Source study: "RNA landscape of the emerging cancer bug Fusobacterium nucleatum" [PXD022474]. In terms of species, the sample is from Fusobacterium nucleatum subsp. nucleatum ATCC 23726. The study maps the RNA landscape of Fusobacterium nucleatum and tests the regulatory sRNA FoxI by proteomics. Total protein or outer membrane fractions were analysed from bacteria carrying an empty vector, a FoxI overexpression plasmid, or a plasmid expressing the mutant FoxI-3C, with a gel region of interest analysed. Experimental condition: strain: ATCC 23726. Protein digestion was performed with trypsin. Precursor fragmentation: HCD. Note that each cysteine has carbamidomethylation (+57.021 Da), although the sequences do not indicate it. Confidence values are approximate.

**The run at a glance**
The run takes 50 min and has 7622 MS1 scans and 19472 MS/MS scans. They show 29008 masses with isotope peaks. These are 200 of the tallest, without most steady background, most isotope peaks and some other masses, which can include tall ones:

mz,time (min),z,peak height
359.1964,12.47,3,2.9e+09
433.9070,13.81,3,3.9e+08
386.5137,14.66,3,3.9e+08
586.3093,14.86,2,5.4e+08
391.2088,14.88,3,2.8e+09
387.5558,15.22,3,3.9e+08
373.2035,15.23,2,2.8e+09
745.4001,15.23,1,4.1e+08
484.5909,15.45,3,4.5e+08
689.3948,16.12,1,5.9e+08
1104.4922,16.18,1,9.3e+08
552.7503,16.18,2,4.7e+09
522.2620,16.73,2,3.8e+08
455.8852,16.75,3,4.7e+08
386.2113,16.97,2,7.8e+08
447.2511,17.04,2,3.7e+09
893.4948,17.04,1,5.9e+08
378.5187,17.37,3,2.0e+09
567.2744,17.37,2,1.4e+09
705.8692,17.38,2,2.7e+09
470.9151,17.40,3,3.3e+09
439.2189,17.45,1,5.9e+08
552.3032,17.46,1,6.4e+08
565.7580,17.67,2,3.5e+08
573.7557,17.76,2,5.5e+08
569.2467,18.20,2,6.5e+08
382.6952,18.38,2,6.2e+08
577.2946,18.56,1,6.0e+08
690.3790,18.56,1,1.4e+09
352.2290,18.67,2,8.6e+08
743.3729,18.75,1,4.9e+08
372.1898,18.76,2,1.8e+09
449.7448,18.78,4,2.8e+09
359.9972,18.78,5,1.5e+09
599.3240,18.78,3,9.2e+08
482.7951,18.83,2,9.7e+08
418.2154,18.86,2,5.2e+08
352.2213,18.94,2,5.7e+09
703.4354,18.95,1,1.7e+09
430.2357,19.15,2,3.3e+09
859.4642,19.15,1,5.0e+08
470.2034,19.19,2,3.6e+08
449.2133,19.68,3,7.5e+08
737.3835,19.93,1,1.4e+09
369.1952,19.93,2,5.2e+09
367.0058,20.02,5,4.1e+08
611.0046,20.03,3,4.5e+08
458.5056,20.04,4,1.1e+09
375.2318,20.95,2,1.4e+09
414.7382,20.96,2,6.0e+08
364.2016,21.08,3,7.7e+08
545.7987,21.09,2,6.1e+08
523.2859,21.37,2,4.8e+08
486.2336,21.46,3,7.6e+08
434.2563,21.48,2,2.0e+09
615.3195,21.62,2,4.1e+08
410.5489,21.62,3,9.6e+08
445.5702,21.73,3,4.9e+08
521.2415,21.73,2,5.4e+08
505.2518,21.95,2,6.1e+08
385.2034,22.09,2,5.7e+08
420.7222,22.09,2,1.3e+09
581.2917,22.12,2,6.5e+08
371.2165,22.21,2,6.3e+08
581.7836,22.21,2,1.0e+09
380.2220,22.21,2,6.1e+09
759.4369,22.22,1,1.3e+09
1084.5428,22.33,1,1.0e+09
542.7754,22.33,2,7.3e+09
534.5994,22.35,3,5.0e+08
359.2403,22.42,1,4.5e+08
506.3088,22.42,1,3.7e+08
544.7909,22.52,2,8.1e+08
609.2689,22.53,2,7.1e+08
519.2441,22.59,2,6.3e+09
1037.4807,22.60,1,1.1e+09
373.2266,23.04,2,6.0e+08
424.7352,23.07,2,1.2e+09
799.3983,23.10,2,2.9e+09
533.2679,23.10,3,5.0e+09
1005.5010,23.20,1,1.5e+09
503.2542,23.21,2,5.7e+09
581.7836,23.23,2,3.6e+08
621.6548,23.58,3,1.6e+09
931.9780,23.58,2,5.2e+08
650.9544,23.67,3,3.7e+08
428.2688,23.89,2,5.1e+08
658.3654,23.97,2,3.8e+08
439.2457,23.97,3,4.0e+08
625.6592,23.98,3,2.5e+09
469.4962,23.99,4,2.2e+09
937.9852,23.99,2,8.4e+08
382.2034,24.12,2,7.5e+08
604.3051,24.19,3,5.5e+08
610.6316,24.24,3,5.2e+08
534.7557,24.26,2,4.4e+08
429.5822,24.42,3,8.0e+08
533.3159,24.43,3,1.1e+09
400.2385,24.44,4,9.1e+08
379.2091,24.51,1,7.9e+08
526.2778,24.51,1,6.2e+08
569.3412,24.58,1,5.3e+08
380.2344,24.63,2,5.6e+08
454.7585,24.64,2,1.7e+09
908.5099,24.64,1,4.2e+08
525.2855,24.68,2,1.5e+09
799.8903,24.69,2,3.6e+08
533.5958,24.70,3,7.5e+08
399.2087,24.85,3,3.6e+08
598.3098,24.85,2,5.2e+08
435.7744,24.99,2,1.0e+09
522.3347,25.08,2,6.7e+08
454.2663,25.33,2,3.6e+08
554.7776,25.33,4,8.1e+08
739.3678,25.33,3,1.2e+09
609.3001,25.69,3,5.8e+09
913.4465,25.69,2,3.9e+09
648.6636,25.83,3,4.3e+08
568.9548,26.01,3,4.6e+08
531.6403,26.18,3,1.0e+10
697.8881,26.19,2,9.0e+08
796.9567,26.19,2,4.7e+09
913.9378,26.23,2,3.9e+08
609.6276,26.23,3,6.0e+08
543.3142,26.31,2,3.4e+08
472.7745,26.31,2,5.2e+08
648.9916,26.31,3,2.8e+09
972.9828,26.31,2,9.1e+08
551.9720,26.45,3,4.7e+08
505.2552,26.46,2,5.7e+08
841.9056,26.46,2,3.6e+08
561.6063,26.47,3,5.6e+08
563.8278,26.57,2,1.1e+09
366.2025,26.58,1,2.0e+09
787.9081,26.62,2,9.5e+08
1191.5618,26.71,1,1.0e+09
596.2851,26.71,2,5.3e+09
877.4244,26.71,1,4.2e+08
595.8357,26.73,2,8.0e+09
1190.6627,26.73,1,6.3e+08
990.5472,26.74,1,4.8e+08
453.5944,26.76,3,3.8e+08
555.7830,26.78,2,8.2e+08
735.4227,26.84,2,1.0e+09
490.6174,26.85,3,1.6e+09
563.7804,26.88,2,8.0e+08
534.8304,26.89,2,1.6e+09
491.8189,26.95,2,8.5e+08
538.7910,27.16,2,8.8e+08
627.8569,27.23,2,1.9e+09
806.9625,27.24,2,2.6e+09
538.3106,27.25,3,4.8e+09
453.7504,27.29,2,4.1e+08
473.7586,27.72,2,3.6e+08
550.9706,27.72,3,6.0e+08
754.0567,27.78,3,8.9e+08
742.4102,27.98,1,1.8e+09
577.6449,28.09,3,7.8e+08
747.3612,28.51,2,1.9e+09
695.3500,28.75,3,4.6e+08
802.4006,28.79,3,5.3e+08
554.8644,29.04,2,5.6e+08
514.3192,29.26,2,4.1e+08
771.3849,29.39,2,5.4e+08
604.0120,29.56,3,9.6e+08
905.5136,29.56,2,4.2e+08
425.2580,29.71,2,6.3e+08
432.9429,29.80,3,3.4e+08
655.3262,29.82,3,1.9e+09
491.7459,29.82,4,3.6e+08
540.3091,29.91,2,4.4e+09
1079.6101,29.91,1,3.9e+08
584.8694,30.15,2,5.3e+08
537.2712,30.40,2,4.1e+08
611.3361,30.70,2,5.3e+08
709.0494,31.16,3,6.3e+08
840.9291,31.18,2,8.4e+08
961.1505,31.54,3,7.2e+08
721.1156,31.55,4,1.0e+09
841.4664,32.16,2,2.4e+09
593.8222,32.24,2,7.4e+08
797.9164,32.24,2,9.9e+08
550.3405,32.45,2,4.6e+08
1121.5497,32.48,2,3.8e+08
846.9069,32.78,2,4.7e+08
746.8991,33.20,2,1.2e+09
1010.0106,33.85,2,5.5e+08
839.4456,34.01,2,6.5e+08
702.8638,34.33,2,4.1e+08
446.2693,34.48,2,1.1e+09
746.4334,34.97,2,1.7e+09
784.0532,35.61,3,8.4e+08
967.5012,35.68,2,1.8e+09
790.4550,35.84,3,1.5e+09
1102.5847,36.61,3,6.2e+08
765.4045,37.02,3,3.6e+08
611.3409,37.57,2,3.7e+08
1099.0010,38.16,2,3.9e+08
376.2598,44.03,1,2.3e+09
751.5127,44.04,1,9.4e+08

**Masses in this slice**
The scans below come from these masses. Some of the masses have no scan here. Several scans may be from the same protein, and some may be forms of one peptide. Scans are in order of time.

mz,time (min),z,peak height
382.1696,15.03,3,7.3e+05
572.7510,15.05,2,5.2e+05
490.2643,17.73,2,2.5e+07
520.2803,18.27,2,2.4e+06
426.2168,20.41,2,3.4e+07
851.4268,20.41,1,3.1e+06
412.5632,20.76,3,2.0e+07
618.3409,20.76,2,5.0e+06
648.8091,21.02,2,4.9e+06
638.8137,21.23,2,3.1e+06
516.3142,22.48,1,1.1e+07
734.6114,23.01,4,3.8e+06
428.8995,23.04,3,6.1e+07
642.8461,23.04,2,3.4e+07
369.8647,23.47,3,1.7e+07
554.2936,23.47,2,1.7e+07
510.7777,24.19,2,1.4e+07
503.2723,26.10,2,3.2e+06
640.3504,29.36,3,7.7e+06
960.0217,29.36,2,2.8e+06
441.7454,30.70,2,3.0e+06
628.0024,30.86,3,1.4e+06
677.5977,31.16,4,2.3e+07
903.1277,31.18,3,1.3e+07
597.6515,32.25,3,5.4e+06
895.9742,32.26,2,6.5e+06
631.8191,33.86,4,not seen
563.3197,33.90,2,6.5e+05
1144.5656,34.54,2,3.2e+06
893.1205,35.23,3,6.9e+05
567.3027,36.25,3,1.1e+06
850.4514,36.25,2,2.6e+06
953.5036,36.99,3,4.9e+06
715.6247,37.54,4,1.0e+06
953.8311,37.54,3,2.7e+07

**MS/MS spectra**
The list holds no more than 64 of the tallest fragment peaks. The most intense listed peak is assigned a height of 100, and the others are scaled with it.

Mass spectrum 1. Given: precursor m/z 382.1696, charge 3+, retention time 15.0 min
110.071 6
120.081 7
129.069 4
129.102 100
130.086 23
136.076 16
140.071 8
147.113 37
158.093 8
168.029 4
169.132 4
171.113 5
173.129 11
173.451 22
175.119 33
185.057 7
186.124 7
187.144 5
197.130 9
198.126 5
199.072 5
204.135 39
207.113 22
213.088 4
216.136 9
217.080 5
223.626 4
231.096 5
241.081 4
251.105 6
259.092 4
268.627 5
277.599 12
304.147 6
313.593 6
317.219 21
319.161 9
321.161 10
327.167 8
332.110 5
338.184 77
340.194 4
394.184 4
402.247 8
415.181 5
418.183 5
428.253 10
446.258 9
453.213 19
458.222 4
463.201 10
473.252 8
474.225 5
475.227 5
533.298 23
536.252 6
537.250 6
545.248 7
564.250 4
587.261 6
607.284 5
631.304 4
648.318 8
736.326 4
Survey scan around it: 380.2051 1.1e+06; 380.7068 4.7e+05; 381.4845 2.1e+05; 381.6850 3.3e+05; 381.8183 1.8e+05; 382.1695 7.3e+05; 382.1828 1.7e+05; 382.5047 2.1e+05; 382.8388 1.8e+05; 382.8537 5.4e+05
Explained peaks: y_1 at 175.119; y_2 at 338.184; y_3 at 453.213; b_2 at 216.136; b_4 at 474.225; b_5 at 545.248; y_1-NH3 at 158.093; y_2-NH3 at 321.161; y_4-CH4SO at 536.252; y_5-CH4SO at 607.284; y_6-CH4SO at 736.326; b_2-H2O at 198.126; b_3-H2O at 327.167; Imm-Y at 136.076
Possible sequences:
  SKEEAM[Oxidation]DYR (99%)

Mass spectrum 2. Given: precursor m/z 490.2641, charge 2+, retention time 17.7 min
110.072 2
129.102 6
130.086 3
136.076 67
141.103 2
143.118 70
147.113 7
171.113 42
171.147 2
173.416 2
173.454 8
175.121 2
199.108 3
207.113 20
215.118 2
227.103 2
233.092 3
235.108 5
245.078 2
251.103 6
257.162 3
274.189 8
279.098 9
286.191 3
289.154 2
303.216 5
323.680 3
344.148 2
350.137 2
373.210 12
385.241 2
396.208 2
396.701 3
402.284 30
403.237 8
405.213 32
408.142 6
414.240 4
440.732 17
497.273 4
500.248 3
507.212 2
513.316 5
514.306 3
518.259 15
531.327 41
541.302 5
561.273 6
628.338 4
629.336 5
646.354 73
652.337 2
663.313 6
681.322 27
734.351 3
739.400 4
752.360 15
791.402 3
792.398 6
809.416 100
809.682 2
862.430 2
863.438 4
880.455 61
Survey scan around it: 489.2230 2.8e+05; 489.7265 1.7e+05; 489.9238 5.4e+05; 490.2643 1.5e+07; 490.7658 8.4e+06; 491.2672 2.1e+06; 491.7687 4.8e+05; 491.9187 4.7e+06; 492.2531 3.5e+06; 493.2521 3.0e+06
Explained peaks: y_1 at 147.113; y_2 at 303.216; y_3 at 402.284; y_4 at 531.327; y_5 at 646.354; y_5(2+) at 323.680; y_6 at 809.416; y_6(2+) at 405.213; y_7 at 880.455; y_7(2+) at 440.732; b_2 at 171.113; y_1-H2O at 129.102; y_1-NH3 at 130.086; y_2-NH3 at 286.191; y_4-H2O at 513.316; y_4-NH3 at 514.306; y_4-H2O(2+) at 257.162; y_5-H2O at 628.338; y_6-H2O at 791.402; y_6-NH3 at 792.398; y_6-H2O(2+) at 396.208; y_6-NH3(2+) at 396.701; a_2 at 143.118; AY-CO internal at 207.113; AY internal at 235.108; DE internal at 245.078; YD-CO internal at 251.103; YD internal at 279.098; DEV internal at 344.148; AYD internal at 350.137; YDE internal at 408.142; DEVR internal at 500.248; YDEV internal at 507.212; Imm-Y at 136.076
Possible sequences:
  VAYDEVRK (99%)

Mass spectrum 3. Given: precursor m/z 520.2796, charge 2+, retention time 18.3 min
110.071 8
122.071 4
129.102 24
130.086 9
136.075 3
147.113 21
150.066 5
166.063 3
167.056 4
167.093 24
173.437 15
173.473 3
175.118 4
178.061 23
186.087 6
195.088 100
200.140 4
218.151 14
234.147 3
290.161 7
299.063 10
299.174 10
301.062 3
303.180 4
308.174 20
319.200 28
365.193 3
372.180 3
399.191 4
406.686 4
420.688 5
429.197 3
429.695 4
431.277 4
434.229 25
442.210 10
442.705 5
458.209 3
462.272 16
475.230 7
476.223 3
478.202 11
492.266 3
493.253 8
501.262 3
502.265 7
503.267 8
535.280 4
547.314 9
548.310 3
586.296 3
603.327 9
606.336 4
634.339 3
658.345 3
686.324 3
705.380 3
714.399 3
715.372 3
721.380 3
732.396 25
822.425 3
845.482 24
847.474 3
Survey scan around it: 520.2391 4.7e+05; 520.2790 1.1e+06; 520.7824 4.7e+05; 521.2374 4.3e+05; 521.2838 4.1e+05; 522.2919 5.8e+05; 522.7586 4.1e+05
Explained peaks: y_1 at 147.113; y_2 at 218.151; y_3 at 319.200; y_4 at 434.229; y_5 at 547.314; y_7 at 732.396; y_8 at 845.482; b_2 at 195.088; b_3 at 308.174; b_4 at 365.193; b_5 at 493.253; b_6 at 606.336; b_7 at 721.380; b_8 at 822.425; y_1-H2O at 129.102; y_1-NH3 at 130.086; y_2-H2O at 200.140; y_6-NH3 at 658.345; y_7-NH3 at 715.372; b_3-H2O at 290.161; b_5-NH3 at 476.223; a_2 at 167.093; GQ internal at 186.087; LGQ internal at 299.174; Imm-H at 110.071
Possible sequences:
  GHLGQIN[Deamidated]TAK (99%)

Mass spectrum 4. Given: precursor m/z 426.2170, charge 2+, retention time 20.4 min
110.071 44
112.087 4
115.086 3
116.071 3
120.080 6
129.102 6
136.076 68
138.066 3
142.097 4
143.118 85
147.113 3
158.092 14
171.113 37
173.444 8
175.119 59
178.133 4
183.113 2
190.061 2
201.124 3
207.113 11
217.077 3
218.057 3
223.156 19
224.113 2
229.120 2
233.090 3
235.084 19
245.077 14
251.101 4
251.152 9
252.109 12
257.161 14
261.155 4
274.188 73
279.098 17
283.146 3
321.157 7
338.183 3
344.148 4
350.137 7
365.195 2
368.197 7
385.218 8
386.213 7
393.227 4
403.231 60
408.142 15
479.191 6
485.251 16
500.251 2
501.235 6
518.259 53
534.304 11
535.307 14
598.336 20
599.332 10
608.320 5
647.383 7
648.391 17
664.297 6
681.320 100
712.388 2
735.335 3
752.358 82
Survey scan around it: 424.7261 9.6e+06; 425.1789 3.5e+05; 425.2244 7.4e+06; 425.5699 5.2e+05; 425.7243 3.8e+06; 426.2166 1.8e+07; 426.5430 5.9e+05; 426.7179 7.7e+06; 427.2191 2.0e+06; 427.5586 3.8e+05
Compared with scan 2, the neutral mass is about 128.09 Da lighter. The peaks in common include scan 2's b_2. Moved by the same mass: scan 2's y_2 to 175.119 (y_1 here), y_3 to 274.188 (y_2 here), y_4 to 403.231 (y_3 here), y_5 to 518.259 (y_4 here), y_6 to 681.320 (y_5 here).
Explained peaks: y_1 at 175.119; y_2 at 274.188; y_3 at 403.231; y_4 at 518.259; y_5 at 681.320; y_6 at 752.358; b_2 at 171.113; y_1-NH3 at 158.092; y_2-NH3 at 257.161; y_3-H2O at 385.218; y_4-H2O at 500.251; y_4-NH3 at 501.235; y_5-NH3 at 664.297; y_6-NH3 at 735.335; a_2 at 143.118; EV-CO internal at 201.124; EV internal at 229.120; DE internal at 245.077; YD-CO internal at 251.101; YD internal at 279.098; DEV internal at 344.148; AYD internal at 350.137; YDE internal at 408.142; Imm-R-NH3 at 112.087; Imm-Y at 136.076
Possible sequences:
  VAYDEVR (99%)

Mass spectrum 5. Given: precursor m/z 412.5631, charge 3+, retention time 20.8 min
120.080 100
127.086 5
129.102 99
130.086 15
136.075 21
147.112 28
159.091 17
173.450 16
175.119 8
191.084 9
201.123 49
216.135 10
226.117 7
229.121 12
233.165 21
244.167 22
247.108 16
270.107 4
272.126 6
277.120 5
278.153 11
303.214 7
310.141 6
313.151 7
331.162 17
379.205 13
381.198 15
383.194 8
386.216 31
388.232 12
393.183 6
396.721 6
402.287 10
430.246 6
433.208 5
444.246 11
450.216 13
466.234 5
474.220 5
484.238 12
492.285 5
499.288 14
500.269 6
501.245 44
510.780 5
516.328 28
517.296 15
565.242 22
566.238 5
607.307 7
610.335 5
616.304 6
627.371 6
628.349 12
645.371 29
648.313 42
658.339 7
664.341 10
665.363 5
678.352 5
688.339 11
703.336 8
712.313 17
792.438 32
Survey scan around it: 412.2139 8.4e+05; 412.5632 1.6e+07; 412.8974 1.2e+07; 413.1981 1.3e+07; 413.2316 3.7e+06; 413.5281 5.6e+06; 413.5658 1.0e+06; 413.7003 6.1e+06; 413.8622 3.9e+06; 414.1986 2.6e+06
Explained peaks: y_1 at 147.112; y_2 at 303.214; y_3 at 402.287; y_4 at 516.328; y_5 at 645.371; y_6 at 792.438; y_6(2+) at 396.721; y_8(2+) at 510.780; b_2 at 216.135; b_3 at 331.162; b_4 at 444.246; y_1-H2O at 129.102; y_1-NH3 at 130.086; y_5-NH3 at 628.349; b_3-H2O at 313.151; b_6-NH3 at 703.336; Imm-F at 120.080
Possible sequences:
  SKDIFENVRK (99%)

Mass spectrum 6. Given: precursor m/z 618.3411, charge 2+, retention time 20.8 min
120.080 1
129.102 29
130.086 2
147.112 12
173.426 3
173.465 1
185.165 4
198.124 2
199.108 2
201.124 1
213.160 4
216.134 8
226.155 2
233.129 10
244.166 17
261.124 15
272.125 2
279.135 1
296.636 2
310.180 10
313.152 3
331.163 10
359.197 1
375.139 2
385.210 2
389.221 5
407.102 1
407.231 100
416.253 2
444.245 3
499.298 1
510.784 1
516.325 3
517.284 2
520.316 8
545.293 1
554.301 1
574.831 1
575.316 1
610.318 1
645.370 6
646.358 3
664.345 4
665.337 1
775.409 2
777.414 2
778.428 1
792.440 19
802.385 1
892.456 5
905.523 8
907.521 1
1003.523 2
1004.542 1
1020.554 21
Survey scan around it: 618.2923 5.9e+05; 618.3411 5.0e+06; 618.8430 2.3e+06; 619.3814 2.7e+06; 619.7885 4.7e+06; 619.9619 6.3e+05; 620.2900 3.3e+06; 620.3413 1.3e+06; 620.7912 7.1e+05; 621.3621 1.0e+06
The same neutral mass as scan 5, at another charge and at about the same time. Shared peaks include that scan's b_2, b_3, b_4, y_1, y_4, y_5, y_6 and y_8(2+).
Explained peaks: y_1 at 147.112; y_4 at 516.325; y_5 at 645.370; y_6 at 792.440; y_7 at 905.523; y_8 at 1020.554; y_8(2+) at 510.784; y_9(2+) at 574.831; b_2 at 216.134; b_3 at 331.163; b_4 at 444.245; b_9(2+) at 545.293; y_1-H2O at 129.102; y_1-NH3 at 130.086; y_4-NH3 at 499.298; y_6-NH3 at 775.409; y_8-NH3 at 1003.523; b_2-H2O at 198.124; b_2-NH3 at 199.108; b_3-H2O at 313.152; a_4 at 416.253; Imm-F at 120.080
Possible sequences:
  SKDIFENVRK (99%)

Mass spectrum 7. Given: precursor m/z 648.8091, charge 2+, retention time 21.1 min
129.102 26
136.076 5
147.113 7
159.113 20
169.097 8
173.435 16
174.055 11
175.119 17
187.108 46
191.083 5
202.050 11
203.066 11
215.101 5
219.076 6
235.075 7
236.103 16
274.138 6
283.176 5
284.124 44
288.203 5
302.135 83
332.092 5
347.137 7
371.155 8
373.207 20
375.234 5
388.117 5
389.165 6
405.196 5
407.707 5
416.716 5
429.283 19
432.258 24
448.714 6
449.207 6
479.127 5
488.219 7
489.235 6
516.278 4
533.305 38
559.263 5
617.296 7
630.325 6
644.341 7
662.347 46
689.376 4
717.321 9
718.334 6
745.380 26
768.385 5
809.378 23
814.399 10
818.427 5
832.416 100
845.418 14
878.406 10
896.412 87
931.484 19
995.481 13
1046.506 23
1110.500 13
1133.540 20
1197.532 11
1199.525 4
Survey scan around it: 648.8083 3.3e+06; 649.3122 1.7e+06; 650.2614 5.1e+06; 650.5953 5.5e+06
Explained peaks: y_1 at 175.119; y_2 at 288.203; y_3 at 375.234; y_4 at 432.258; y_5 at 533.305; y_6 at 662.347; y_7 at 809.378; y_7(2+) at 405.196; y_8 at 896.412; y_8(2+) at 448.714; y_9 at 995.481; y_10 at 1110.500; y_11 at 1197.532; b_2 at 187.108; b_3 at 302.135; y_5-NH3 at 516.278; y_6-H2O at 644.341; y_7-CH4SO at 745.380; y_8-CH4SO at 832.416; y_8-H2O at 878.406; y_9-CH4SO at 931.484; y_9-H2O(2+) at 489.235; y_10-CH4SO at 1046.506; y_11-CH4SO at 1133.540; b_2-H2O at 169.097; b_3-H2O at 284.124; a_2 at 159.113; a_3 at 274.138; SD internal at 203.066; DV internal at 215.101; SM[Oxidation] internal at 235.075; SDVS internal at 389.165
Possible sequences:
  VSDVSM[Oxidation]ETGSLR (99%)

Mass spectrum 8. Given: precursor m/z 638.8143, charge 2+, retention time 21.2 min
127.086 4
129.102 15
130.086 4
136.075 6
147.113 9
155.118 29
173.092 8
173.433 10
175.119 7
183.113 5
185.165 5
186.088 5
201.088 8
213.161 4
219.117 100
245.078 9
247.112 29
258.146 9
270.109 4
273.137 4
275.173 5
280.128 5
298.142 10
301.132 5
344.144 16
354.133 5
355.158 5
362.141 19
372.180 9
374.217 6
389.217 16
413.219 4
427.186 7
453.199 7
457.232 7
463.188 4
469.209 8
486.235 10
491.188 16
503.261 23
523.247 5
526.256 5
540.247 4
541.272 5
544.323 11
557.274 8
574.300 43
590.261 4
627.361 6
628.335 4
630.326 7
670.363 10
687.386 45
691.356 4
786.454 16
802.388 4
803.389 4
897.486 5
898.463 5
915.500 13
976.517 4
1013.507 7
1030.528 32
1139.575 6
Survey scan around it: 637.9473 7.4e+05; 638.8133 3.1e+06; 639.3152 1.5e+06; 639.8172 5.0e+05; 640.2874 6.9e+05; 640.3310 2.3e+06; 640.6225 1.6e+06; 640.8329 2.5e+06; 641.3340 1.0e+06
Explained peaks: y_1 at 147.113; y_2 at 275.173; y_3 at 389.217; y_4 at 503.261; y_5 at 574.300; y_6 at 687.386; y_7 at 786.454; y_8 at 915.500; y_9 at 1030.528; b_2 at 247.112; b_3 at 362.141; b_4 at 491.188; b_5 at 590.261; y_1-H2O at 129.102; y_1-NH3 at 130.086; y_2-NH3 at 258.146; y_4-NH3 at 486.235; y_5-NH3 at 557.274; y_6-NH3 at 670.363; y_8-H2O at 897.486; y_8-NH3 at 898.463; y_9-NH3 at 1013.507; b_2-CH4SO at 183.113; b_3-CH4SO at 298.142; b_4-CH4SO at 427.186; b_5-CH4SO at 526.256; a_2 at 219.117; a_4 at 463.188; VL-CO internal at 185.165; AN internal at 186.088; VL internal at 213.161; DE internal at 245.078; LANN internal at 413.219; DEVL internal at 457.232
Possible sequences:
  M[Oxidation]VDEVLANNQK (99%)

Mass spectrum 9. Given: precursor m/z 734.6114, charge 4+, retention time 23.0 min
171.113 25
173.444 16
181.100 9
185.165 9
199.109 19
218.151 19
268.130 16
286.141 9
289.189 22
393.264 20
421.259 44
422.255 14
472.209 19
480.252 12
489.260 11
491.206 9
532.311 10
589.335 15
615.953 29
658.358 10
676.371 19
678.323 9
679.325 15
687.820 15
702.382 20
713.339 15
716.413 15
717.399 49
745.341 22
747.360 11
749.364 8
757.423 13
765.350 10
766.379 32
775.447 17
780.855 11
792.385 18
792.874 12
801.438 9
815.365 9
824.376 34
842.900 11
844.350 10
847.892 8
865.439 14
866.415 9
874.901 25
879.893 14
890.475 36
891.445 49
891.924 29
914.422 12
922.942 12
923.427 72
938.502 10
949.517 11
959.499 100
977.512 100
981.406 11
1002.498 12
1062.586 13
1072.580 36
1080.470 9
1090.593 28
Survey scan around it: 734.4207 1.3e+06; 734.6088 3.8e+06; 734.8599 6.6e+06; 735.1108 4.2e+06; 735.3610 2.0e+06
Explained peaks: y_2 at 218.151; y_3 at 289.189; y_6 at 532.311; y_8 at 766.379; y_9 at 865.439; y_10 at 1002.498; y_13(2+) at 687.820; y_14(2+) at 745.341; y_15(2+) at 780.855; y_16(2+) at 824.376; y_17(2+) at 874.901; y_18(2+) at 923.427; y_18(3+) at 615.953; b_4 at 421.259; b_6 at 589.335; b_7 at 676.371; b_8 at 775.447; b_9 at 890.475; b_10 at 977.512; b_10(2+) at 489.260; b_11 at 1090.593; y_8-CH4SO at 702.382; y_8-NH3 at 749.364; y_14-CH4SO(2+) at 713.339; y_16-H2O(2+) at 815.365; y_17-CH4SO(2+) at 842.900; y_18-H2O(2+) at 914.422; b_7-H2O at 658.358; b_8-H2O at 757.423; b_10-H2O at 959.499; b_10-H2O(2+) at 480.252; b_11-H2O at 1072.580; a_2 at 185.165; a_4 at 393.264; a_10 at 949.517; VA internal at 171.113; PT internal at 199.109; PTS-H2O internal at 268.130; PTS internal at 286.141
Possible sequences:
  VLAHPASVDSIPTSAN[Deamidated]QEDHVSM[Oxidation]GSVAAK (95%)

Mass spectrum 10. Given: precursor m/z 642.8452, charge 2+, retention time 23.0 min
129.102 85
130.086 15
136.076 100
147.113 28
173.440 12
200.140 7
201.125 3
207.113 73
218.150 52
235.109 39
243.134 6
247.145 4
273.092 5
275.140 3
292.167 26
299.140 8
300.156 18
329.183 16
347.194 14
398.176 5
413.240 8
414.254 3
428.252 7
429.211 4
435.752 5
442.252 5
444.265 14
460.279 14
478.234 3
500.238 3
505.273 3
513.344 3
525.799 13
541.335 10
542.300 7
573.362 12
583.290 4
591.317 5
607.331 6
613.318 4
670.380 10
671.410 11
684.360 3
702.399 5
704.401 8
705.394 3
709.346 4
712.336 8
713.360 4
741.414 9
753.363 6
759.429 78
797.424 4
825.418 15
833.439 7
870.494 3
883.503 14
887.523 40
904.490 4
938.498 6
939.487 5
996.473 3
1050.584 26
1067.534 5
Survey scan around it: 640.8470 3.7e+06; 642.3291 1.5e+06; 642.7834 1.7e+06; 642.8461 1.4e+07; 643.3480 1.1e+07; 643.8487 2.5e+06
Explained peaks: y_1 at 147.113; y_2 at 218.150; y_3 at 347.194; y_4 at 460.279; y_5 at 573.362; y_6 at 702.399; y_7 at 759.429; y_8 at 887.523; y_8(2+) at 444.265; y_9 at 1050.584; y_9(2+) at 525.799; y_10(2+) at 607.331; b_2 at 235.109; b_3 at 398.176; b_5 at 583.290; b_6 at 712.336; b_7 at 825.418; b_8 at 938.498; b_9 at 1067.534; y_1-H2O at 129.102; y_1-NH3 at 130.086; y_2-H2O at 200.140; y_2-NH3 at 201.125; y_3-H2O at 329.183; y_7-H2O at 741.414; y_8-NH3 at 870.494; y_8-NH3(2+) at 435.752; a_2 at 207.113; a_7 at 797.424; EL internal at 243.134; YK internal at 292.167; GEL internal at 300.156; GELL internal at 413.240; KGEL internal at 428.252; YKGE internal at 478.234; Imm-Y at 136.076
Possible sequences:
  AYYKGELLEAK (99%)

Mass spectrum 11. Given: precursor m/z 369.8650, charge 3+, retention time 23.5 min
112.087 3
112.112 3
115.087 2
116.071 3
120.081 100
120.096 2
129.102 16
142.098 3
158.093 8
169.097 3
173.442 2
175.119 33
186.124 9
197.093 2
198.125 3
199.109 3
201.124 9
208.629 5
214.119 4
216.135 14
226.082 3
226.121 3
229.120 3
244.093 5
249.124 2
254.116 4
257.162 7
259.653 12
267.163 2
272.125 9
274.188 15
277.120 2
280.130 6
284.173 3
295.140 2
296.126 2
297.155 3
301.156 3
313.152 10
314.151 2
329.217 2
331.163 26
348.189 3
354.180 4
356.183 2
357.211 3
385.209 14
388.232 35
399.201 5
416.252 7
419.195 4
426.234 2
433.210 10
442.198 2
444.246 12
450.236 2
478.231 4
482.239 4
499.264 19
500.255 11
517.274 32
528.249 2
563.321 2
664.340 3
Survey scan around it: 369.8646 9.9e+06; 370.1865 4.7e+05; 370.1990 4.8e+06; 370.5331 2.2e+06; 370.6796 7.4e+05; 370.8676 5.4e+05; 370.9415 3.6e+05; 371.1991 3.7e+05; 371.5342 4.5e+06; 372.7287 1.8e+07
Compared with scan 5, this peptide measures about 128.09 Da lighter. Shared peaks include that scan's b_2, b_3 and b_4. Moved by the same mass: scan 5's y_2 to 175.119 (y_1 here), y_3 to 274.188 (y_2 here), y_4 to 388.232 (y_3 here), y_5 to 517.274 (y_4 here), y_6 to 664.340 (y_5 here).
Explained peaks: y_1 at 175.119; y_2 at 274.188; y_3 at 388.232; y_4 at 517.274; y_5 at 664.340; b_2 at 216.135; b_3 at 331.163; b_4 at 444.246; y_1-NH3 at 158.093; y_2-NH3 at 257.162; y_4-H2O at 499.264; b_2-H2O at 198.125; b_2-NH3 at 199.109; b_3-H2O at 313.152; b_4-H2O at 426.234; a_4 at 416.252; NV-CO internal at 186.124; DI-CO internal at 201.124; NV internal at 214.119; EN-H2O internal at 226.082; DI internal at 229.120; EN internal at 244.093; FE-CO internal at 249.124; FE internal at 277.120; Imm-R-NH3 at 112.087; Imm-F at 120.081
Possible sequences:
  SKDIFENVR (99%)

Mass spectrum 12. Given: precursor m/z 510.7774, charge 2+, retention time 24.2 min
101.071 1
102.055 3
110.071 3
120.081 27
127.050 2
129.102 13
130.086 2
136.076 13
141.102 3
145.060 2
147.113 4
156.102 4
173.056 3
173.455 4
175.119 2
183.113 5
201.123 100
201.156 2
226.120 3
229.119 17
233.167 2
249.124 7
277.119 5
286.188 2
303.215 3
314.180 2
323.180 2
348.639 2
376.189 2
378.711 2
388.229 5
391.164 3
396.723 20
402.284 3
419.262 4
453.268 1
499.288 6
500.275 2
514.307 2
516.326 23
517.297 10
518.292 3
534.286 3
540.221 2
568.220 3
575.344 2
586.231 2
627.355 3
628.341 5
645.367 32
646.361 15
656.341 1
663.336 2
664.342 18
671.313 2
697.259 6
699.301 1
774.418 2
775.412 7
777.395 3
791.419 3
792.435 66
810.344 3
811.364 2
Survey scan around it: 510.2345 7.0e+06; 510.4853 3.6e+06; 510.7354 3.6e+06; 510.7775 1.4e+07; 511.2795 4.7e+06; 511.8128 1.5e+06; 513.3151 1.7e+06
Compared with scan 5, the neutral mass is about 215.13 Da lighter. The peaks in common include scan 5's y_1, y_2, y_3, y_4, y_5, y_6 and y_6(2+). Moved by the same mass: scan 5's b_4 to 229.119 (b_2 here).
Explained peaks: y_1 at 147.113; y_2 at 303.215; y_3 at 402.284; y_4 at 516.326; y_5 at 645.367; y_6 at 792.435; y_6(2+) at 396.723; y_7(2+) at 453.268; b_2 at 229.119; b_3 at 376.189; y_1-H2O at 129.102; y_1-NH3 at 130.086; y_2-NH3 at 286.188; y_5-H2O at 627.355; y_5-NH3 at 628.341; y_5-H2O(2+) at 314.180; y_6-H2O at 774.418; y_6-NH3 at 775.412; a_2 at 201.123; FE-CO internal at 249.124; FE internal at 277.119; FEN internal at 391.164; Imm-E at 102.055; Imm-F at 120.081
Possible sequences:
  DIFENVRK (99%)

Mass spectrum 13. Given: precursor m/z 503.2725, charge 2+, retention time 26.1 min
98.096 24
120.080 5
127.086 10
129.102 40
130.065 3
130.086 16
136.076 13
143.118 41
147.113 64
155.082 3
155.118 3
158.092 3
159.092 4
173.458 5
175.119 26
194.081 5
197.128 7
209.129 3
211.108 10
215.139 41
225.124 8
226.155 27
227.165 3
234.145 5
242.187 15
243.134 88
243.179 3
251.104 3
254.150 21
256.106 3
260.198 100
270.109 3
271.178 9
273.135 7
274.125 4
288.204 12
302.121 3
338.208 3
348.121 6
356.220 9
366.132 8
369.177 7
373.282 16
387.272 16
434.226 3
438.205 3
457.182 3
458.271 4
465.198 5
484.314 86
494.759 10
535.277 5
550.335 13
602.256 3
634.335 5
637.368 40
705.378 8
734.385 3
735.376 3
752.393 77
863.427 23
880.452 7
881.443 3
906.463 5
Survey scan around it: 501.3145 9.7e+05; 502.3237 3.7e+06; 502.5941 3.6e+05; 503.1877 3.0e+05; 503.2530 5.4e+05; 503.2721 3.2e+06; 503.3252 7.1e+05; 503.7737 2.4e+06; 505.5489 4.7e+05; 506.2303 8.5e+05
Explained peaks: y_1 at 175.119; y_2 at 288.204; y_3 at 387.272; y_4 at 550.335; y_5 at 637.368; y_6 at 752.393; y_7 at 880.452; b_2 at 254.150; b_3 at 369.177; y_1-NH3 at 158.092; y_2-NH3 at 271.178; y_6-H2O at 734.385; y_7-NH3 at 863.427; a_1 at 98.096; a_2 at 226.155; p-NH3(2+) at 494.759; DSY-H2O internal at 348.121; DSY internal at 366.132; DSYV internal at 465.198; Imm-Y at 136.076
Possible sequences:
  [Delta:H(2)C(2)]-VQDSYVLR (90%)

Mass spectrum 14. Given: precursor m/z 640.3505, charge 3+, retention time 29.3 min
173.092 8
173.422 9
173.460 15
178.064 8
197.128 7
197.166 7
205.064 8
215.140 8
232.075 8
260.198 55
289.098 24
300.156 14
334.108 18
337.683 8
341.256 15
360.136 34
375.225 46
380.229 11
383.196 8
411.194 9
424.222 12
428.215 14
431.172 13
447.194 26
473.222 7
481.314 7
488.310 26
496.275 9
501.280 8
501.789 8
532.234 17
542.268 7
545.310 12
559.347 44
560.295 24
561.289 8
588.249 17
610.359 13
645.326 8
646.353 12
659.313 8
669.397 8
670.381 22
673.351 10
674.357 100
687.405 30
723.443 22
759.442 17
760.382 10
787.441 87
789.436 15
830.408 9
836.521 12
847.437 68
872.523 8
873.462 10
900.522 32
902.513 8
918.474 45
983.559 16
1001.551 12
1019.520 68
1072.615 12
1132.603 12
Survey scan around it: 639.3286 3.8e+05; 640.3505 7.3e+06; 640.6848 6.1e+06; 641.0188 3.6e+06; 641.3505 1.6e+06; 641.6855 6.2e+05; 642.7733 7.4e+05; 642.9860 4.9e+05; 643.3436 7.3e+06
Explained peaks: y_2 at 260.198; y_3 at 375.225; y_4 at 488.310; y_5 at 559.347; y_6 at 687.405; y_7 at 847.437; y_7(2+) at 424.222; y_8 at 918.474; y_9 at 1019.520; y_10 at 1132.603; b_3 at 341.256; b_5 at 545.310; b_6 at 674.357; b_6(2+) at 337.683; b_7 at 787.441; b_8 at 900.522; b_10 at 1072.615; y_6-H2O at 669.397; y_6-NH3 at 670.381; y_7-NH3 at 830.408; b_5-CH4SO at 481.314; b_6-CH4SO at 610.359; b_7-CH4SO at 723.443; b_9-H2O at 983.559; a_7 at 759.442; TA internal at 173.092; IT-H2O internal at 197.128; GM[Oxidation] internal at 205.064; IT internal at 215.140; AC internal at 232.075; CQ internal at 289.098; AID internal at 300.156; GM[Oxidation]E internal at 334.108; ACQ internal at 360.136; QAID internal at 428.215; ACQA internal at 431.172; IGM[Oxidation]E internal at 447.194; CQAI internal at 473.222
Possible sequences:
  KVIGM[Oxidation]ELITACQAIDLK (99%)

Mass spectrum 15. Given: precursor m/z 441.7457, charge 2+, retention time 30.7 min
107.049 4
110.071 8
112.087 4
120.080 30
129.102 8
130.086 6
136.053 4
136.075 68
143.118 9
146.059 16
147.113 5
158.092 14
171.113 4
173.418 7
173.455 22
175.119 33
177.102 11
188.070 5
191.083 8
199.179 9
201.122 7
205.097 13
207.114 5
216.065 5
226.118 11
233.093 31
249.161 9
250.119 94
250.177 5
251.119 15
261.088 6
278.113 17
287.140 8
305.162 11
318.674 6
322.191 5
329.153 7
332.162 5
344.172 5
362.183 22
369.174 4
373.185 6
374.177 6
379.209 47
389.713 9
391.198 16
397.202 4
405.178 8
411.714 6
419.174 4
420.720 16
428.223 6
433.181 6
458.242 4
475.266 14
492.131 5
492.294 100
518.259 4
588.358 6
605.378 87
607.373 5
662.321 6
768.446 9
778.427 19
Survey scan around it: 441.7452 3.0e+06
Explained peaks: y_1 at 175.119; y_2 at 322.191; y_3 at 379.209; y_4 at 492.294; y_5 at 605.378; y_6 at 768.446; b_2 at 278.113; b_3 at 391.198; y_1-NH3 at 158.092; y_2-NH3 at 305.162; y_3-NH3 at 362.183; y_4-NH3 at 475.266; y_5-NH3 at 588.358; b_2-NH3 at 261.088; b_3-H2O at 373.185; b_3-NH3 at 374.177; a_2 at 250.119; LG-CO internal at 143.118; LG internal at 171.113; GF-CO internal at 177.102; GF internal at 205.097; Imm-R-NH3 at 112.087; Imm-F at 120.080; Imm-Y at 136.075
Possible sequences:
  NYLLGFR (99%)

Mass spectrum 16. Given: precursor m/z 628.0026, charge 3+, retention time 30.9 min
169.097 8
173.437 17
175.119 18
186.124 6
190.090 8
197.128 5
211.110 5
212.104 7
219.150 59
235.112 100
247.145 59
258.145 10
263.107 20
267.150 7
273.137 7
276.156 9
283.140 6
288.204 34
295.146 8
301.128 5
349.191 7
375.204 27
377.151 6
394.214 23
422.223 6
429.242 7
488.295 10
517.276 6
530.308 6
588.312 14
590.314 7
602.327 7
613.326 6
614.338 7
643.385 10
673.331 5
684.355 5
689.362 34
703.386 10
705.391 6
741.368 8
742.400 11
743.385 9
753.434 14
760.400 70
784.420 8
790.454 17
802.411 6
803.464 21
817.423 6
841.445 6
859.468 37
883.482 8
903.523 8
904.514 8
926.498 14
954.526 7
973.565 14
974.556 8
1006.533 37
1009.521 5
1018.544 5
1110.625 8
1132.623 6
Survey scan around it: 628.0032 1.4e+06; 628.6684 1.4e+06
Explained peaks: y_2 at 276.156; y_7 at 803.464; y_9 at 973.565; y_10 at 1110.625; y_14(2+) at 753.434; b_2 at 263.107; b_3 at 377.151; y_2-H2O at 258.145; a_2 at 235.112; NPA internal at 283.140
Possible sequences:
  M[Dioxidation]VNPAINHGLPAFLVEK (35%)

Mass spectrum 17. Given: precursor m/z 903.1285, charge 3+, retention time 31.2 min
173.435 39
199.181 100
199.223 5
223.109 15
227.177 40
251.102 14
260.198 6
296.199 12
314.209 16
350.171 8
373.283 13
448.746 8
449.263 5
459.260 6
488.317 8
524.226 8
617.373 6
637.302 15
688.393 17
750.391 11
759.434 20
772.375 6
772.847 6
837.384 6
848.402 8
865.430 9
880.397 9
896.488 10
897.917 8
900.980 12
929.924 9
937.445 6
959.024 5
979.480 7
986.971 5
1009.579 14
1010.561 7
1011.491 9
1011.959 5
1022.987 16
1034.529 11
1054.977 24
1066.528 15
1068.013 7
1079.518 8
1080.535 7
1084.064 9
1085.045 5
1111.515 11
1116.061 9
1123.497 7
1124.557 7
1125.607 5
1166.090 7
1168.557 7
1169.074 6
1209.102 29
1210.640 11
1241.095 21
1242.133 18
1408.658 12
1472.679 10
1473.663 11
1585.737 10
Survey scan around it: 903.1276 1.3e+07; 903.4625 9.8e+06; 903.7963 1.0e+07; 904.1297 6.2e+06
Explained peaks: y_2 at 260.198; y_3 at 373.283; y_4 at 488.317; y_6 at 688.393; y_7 at 759.434; y_8 at 896.488; y_8(2+) at 448.746; y_9 at 1009.579; y_15(2+) at 900.980; y_18(2+) at 1066.528; y_19(2+) at 1116.061; y_21(2+) at 1241.095; b_2 at 227.177; b_3 at 314.209; y_18-CH4SO(2+) at 1034.529; y_19-CH4SO(2+) at 1084.064; y_21-CH4SO(2+) at 1209.102; b_3-H2O at 296.199; b_4-H2O at 459.260; a_2 at 199.181; SY-CO internal at 223.109; SY internal at 251.102; SYV internal at 350.171
Possible sequences:
  IISYVSEDRPM[Oxidation]YIDIHAAEDLIK (99%)

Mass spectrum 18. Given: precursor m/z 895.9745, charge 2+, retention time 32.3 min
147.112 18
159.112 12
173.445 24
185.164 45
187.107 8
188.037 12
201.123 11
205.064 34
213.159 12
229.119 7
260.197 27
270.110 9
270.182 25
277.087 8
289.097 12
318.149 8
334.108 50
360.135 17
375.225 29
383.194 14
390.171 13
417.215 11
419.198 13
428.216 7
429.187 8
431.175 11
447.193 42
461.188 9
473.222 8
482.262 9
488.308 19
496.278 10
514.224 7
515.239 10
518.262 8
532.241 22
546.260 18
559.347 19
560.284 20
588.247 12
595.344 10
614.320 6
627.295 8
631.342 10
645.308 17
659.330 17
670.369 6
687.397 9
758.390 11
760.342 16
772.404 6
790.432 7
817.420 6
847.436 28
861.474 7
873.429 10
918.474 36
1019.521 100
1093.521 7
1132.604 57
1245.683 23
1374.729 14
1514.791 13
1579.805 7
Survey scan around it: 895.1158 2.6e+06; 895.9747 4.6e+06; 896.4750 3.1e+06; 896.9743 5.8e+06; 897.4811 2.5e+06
Compared with scan 14, this peptide measures about 128.10 Da lighter. Shared peaks include that scan's y_3, y_4, y_5, y_6, y_7, y_8, y_9 and y_10. Moved by the same mass: scan 14's b_3 to 213.159 (b_2 here), b_5 to 417.215 (b_4 here), b_6 to 546.260 (b_5 here).
Explained peaks: y_1 at 147.112; y_2 at 260.197; y_3 at 375.225; y_4 at 488.308; y_5 at 559.347; y_6 at 687.397; y_7 at 847.436; y_8 at 918.474; y_9 at 1019.521; y_10 at 1132.604; y_11 at 1245.683; y_12 at 1374.729; b_2 at 213.159; b_3 at 270.182; b_4 at 417.215; b_5 at 546.260; y_14-CH4SO at 1514.791; b_5-CH4SO at 482.262; b_6-CH4SO at 595.344; a_2 at 185.164; a_5 at 518.262; ID-CO internal at 201.123; GM[Oxidation] internal at 205.064; ID internal at 229.119; M[Oxidation]E internal at 277.087; CQ internal at 289.097; IGM[Oxidation] internal at 318.149; GM[Oxidation]E internal at 334.108; ACQ internal at 360.135; M[Oxidation]EL internal at 390.171; QAID internal at 428.216; IGM[Oxidation]E internal at 447.193
Possible sequences:
  VIGM[Oxidation]ELITACQAIDLK (99%)

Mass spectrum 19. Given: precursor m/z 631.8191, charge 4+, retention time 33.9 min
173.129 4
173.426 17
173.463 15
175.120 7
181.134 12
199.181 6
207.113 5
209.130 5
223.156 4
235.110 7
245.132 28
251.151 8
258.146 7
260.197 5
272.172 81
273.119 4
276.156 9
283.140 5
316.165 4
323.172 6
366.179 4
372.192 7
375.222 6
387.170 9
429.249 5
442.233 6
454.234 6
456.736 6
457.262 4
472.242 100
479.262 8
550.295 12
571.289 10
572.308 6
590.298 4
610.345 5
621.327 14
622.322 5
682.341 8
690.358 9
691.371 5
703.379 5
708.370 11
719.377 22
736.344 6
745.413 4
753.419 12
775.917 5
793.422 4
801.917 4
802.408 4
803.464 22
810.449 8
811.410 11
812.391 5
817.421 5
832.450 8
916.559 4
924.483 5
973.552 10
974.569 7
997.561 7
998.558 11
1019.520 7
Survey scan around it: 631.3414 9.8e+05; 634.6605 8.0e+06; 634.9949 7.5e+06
Explained peaks: y_1 at 175.120; y_2 at 272.172; y_9 at 1019.520; b_2 at 251.151; b_3 at 366.179; b_4 at 479.262; b_5 at 550.295; b_7 at 708.370; b_7-H2O at 690.358; a_2 at 223.156
Possible sequences:
  HLDIAASLTM[Oxidation]EGLHGIIDAYDPR (90%)

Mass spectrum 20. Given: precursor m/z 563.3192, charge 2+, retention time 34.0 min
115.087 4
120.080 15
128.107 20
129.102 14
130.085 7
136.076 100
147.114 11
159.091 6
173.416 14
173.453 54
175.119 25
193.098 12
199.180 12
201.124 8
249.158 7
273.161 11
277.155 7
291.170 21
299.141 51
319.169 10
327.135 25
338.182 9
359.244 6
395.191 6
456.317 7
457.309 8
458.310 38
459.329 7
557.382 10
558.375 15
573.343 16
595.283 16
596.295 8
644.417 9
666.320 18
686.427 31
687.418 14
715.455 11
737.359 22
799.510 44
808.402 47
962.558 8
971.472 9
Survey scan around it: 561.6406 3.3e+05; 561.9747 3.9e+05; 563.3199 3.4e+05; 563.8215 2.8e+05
Explained peaks: y_1 at 175.119; y_4 at 458.310; y_5 at 573.343; y_6 at 686.427; y_7 at 799.510; y_8 at 962.558; b_2 at 327.135; a_2 at 299.141; YI-CO internal at 249.158; YI internal at 277.155; Imm-Y at 136.076
Possible sequences:
  YYIIDIGLR (99%)

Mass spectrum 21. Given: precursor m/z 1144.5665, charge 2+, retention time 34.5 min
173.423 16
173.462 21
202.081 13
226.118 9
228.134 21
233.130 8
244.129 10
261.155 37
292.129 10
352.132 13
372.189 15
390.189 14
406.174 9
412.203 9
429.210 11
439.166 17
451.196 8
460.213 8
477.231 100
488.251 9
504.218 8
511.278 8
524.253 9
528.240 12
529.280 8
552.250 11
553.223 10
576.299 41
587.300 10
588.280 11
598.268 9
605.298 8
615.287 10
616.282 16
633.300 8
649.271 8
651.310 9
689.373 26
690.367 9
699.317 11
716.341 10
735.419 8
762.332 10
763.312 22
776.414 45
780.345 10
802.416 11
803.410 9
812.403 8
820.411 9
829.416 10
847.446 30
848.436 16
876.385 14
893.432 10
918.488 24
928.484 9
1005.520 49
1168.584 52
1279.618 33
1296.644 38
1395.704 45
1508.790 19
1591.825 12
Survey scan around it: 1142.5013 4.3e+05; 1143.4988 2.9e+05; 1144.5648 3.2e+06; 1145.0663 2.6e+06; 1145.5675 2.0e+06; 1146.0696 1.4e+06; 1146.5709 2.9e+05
Explained peaks: y_2 at 261.155; y_4 at 477.231; y_5 at 576.299; y_7 at 776.414; y_8 at 847.446; y_9 at 918.488; y_10 at 1005.520; y_11 at 1168.584; y_12 at 1296.644; y_13 at 1395.704; y_14 at 1508.790; b_3 at 228.134; b_5 at 429.210; b_7 at 633.300; y_2-NH3 at 244.129; y_3-H2O at 372.189; y_12-NH3 at 1279.618; y_15-CH4SO at 1591.825; b_7-H2O at 615.287; b_8-CH4SO at 716.341; b_8-NH3 at 763.312; b_9-CH4SO at 829.416; b_9-NH3 at 876.385; b_10-CH4SO at 928.484; NS internal at 202.081; QY internal at 292.129; GFM[Oxidation] internal at 352.132; NSGF internal at 406.174; SGFM[Oxidation] internal at 439.166; M[Oxidation]IVQ internal at 488.251
Possible sequences:
  GGLNSGFM[Oxidation]IVQYSAASLVSENK (99%)

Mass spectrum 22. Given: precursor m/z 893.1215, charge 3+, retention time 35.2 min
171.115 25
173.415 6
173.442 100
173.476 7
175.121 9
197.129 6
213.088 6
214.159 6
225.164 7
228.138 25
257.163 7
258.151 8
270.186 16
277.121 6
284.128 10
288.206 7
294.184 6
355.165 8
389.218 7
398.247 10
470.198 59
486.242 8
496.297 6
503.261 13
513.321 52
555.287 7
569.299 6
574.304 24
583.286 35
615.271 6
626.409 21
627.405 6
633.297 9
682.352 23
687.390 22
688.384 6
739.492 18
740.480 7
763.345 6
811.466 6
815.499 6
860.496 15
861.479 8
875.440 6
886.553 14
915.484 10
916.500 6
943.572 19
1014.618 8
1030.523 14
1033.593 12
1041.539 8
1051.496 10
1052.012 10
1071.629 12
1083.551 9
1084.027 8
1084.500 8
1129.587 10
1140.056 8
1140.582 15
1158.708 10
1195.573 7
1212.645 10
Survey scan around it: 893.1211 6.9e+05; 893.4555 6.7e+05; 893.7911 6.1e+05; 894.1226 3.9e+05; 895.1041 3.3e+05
Explained peaks: y_3 at 389.218; y_4 at 503.261; y_5 at 574.304; y_6 at 687.390; y_8 at 915.484; y_10 at 1129.587; y_20(2+) at 1140.056; b_2 at 171.115; b_3 at 270.186; b_4 at 398.247; b_10 at 1030.523; b_19(2+) at 1052.012; y_2-H2O at 257.163; y_2-NH3 at 258.151; y_4-NH3 at 486.242; y_21-NH3(2+) at 1195.573
Possible sequences:
  GLVQLSDTSEIEKM[Oxidation]VDEVLANNQK isolated at M+1 (90%)

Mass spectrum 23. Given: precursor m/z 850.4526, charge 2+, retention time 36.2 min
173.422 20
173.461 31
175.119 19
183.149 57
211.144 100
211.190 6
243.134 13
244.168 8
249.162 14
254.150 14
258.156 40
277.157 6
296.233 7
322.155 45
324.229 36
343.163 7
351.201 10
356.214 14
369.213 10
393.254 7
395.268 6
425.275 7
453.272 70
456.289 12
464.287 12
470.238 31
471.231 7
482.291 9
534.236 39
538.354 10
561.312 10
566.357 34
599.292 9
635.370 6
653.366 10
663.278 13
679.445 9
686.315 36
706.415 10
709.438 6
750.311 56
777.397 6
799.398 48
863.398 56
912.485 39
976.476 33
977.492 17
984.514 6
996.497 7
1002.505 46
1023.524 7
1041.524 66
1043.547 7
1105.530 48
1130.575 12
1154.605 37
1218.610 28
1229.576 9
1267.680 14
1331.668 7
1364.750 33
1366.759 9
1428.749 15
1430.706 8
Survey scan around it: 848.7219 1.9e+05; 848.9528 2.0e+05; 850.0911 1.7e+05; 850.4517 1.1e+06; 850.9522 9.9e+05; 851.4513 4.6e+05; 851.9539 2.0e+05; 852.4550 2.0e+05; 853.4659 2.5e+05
Explained peaks: y_1 at 175.119; y_2 at 322.155; y_4 at 534.236; y_5 at 663.278; y_6 at 750.311; y_7 at 863.398; y_8 at 976.476; y_9 at 1105.530; y_10 at 1218.610; y_11 at 1331.668; y_12 at 1428.749; b_4 at 369.213; b_5 at 482.291; y_2-CH4SO at 258.156; y_4-CH4SO at 470.238; y_6-CH4SO at 686.315; y_7-CH4SO at 799.398; y_8-CH4SO at 912.485; y_9-CH4SO at 1041.524; y_10-CH4SO at 1154.605; y_12-CH4SO at 1364.750; b_3-H2O at 254.150; b_4-H2O at 351.201; b_5-H2O at 464.287; b_7-H2O at 706.415; a_3 at 244.168; IPL internal at 324.229; PLIE internal at 453.272; PLIEI internal at 566.357; PLIEII internal at 679.445
Possible sequences:
  ASIPLIEIISEPDM[Oxidation]R (99%)

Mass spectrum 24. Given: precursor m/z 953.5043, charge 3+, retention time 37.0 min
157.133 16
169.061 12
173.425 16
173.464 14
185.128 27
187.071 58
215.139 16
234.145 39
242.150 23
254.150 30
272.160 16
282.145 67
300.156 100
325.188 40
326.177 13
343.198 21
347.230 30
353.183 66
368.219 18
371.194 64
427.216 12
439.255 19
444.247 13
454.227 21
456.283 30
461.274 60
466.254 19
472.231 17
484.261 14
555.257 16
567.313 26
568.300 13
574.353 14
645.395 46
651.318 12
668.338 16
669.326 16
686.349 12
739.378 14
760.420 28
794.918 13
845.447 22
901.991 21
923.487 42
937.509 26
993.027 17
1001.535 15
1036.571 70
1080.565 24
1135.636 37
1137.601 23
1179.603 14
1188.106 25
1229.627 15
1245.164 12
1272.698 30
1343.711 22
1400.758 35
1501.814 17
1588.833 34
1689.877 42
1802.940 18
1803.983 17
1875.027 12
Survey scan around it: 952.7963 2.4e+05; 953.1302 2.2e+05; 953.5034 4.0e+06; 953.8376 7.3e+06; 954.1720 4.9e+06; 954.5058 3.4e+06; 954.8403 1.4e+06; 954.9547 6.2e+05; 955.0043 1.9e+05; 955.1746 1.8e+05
Explained peaks: y_2 at 234.145; y_3 at 347.230; y_4 at 461.274; y_5 at 574.353; y_6 at 645.395; y_7 at 760.420; y_8 at 923.487; y_9 at 1036.571; y_10 at 1135.636; y_11 at 1272.698; y_13 at 1400.758; y_14 at 1501.814; y_15 at 1588.833; y_15(2+) at 794.918; y_16 at 1689.877; y_16(2+) at 845.447; y_17(2+) at 901.991; y_18(2+) at 937.509; y_19(2+) at 1001.535; y_21(2+) at 1080.565; y_22(2+) at 1137.601; y_23(2+) at 1188.106; b_2 at 187.071; b_3 at 300.156; b_4 at 371.194; y_4-NH3 at 444.247; y_19-NH3(2+) at 993.027; y_23-NH3(2+) at 1179.603; b_2-H2O at 169.061; b_3-H2O at 282.145; b_4-H2O at 353.183; b_6-H2O at 567.313; a_3 at 272.160; a_4 at 343.198; LA-CO internal at 157.133; LA internal at 185.128; LT internal at 215.139; GLA internal at 242.150
Possible sequences:
  EGLALTNGTQALTSTGAHVLYDAINLSK (99%)

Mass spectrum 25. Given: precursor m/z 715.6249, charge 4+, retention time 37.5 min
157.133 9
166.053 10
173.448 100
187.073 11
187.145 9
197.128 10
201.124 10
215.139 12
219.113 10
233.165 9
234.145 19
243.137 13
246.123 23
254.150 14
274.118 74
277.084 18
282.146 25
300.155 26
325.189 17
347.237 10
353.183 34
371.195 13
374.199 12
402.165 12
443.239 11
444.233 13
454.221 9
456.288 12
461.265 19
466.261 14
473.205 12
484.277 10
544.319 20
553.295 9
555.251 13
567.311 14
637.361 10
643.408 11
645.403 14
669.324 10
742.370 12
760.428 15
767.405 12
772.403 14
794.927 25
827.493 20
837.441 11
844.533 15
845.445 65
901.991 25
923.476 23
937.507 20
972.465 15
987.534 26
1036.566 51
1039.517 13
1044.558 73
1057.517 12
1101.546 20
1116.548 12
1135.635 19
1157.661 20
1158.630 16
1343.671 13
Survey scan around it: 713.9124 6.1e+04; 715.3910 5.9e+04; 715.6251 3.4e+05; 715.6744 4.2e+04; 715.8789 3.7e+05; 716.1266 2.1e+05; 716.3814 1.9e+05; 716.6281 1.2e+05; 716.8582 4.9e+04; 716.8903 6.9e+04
Against scan 24, this peptide measures about 0.98 Da heavier. Recurring here: that scan's y_7, y_8, y_9, y_10, y_15(2+), y_16(2+), y_17(2+) and y_18(2+).
Explained peaks: y_2 at 234.145; y_4 at 461.265; y_6 at 645.403; y_7 at 760.428; y_8 at 923.476; y_9 at 1036.566; y_10 at 1135.635; y_15(2+) at 794.927; y_16(2+) at 845.445; y_17(2+) at 901.991; y_18(2+) at 937.507; b_2 at 187.073; b_3 at 300.155; b_4 at 371.195; b_5 at 484.277; b_11 at 1057.517; b_3-H2O at 282.146; b_4-H2O at 353.183; b_5-H2O at 466.261; b_6-H2O at 567.311; b_11-H2O at 1039.517; N[Deamidated]GTQ internal at 402.165
Possible sequences:
  EGLALTN[Deamidated]GTQALTSTGAHVLYDAINLSK (85%)

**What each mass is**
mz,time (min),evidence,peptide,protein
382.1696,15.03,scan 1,SKEEAM[Oxidation]DYR,gatB
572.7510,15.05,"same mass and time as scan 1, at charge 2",SKEEAM[Oxidation]DYR,gatB
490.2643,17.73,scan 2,VAYDEVRK,hutH1
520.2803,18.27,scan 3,GHLGQIN[Deamidated]TAK,hutH1
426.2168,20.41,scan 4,VAYDEVR,hutH1
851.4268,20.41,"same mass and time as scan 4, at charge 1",VAYDEVR,hutH1
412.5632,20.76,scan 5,SKDIFENVRK,hutH1
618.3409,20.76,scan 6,SKDIFENVRK,hutH1
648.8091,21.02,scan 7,VSDVSM[Oxidation]ETGSLR,a variant or close relative of gatB
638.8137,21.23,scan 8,M[Oxidation]VDEVLANNQK,gatB
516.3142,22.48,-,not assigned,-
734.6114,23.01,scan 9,VLAHPASVDSIPTSAN[Deamidated]QEDHVSM[Oxidation]GSVAAK,hutH1
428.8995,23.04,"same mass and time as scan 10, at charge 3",AYYKGELLEAK,hutH1
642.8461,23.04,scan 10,AYYKGELLEAK,hutH1
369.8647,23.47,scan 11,SKDIFENVR,hutH1
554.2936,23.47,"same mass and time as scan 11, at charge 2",SKDIFENVR,hutH1
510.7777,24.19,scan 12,DIFENVRK,hutH1
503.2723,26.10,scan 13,[Delta:H(2)C(2)]-VQDSYVLR,hutH1
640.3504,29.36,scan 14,KVIGM[Oxidation]ELITACQAIDLK,hutH1
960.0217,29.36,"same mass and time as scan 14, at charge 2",KVIGM[Oxidation]ELITACQAIDLK,hutH1
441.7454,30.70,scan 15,NYLLGFR,ATPase (D5RAT0)
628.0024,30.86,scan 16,M[Dioxidation]VNPAINHGLPAFLVEK (only a guess),"a variant or close relative of hutH1, if the peptide is right"
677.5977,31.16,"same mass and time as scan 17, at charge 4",IISYVSEDRPM[Oxidation]YIDIHAAEDLIK,hutH1
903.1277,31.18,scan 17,IISYVSEDRPM[Oxidation]YIDIHAAEDLIK,hutH1
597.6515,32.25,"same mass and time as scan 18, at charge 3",VIGM[Oxidation]ELITACQAIDLK,hutH1
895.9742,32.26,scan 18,VIGM[Oxidation]ELITACQAIDLK,hutH1
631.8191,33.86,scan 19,HLDIAASLTM[Oxidation]EGLHGIIDAYDPR,hutH1
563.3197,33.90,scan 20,YYIIDIGLR,ATPase (D5RAT0)
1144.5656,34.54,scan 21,GGLNSGFM[Oxidation]IVQYSAASLVSENK,hutH1
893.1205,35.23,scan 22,GLVQLSDTSEIEKM[Oxidation]VDEVLANNQK isolated at M+1,gatB
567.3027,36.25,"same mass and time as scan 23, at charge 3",ASIPLIEIISEPDM[Oxidation]R,gatB
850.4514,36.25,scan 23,ASIPLIEIISEPDM[Oxidation]R,gatB
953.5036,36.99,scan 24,EGLALTNGTQALTSTGAHVLYDAINLSK,hutH1
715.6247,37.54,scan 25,EGLALTN[Deamidated]GTQALTSTGAHVLYDAINLSK,hutH1
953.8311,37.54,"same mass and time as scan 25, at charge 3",EGLALTN[Deamidated]GTQALTSTGAHVLYDAINLSK,hutH1

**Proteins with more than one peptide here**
- Scans 1, 7, 8, 22 and 23: 5 peptides of Aspartyl/glutamyl-tRNA(Asn/Gln) amidotransferase subunit B (gatB, Q8R680) or of its close relatives.
- Scans 2, 3, 4, 5, 6, 9, 10, 11, 12, 13, 14, 17, 18, 19, 21, 24 and 25: 15 peptides of Histidine ammonia-lyase 1 (hutH1, Q8RFC2). These scans cover residues 167-177, 195-245, 251-260, 280-287, 380-430, 432-457 and 469-499 of its 516 residues. Scan 16 may belong here too.
- Scans 15 and 20: 2 peptides of ATPase (HMPREF0397_0315, D5RAT0). These scans cover residues 318-333 of its 438 residues.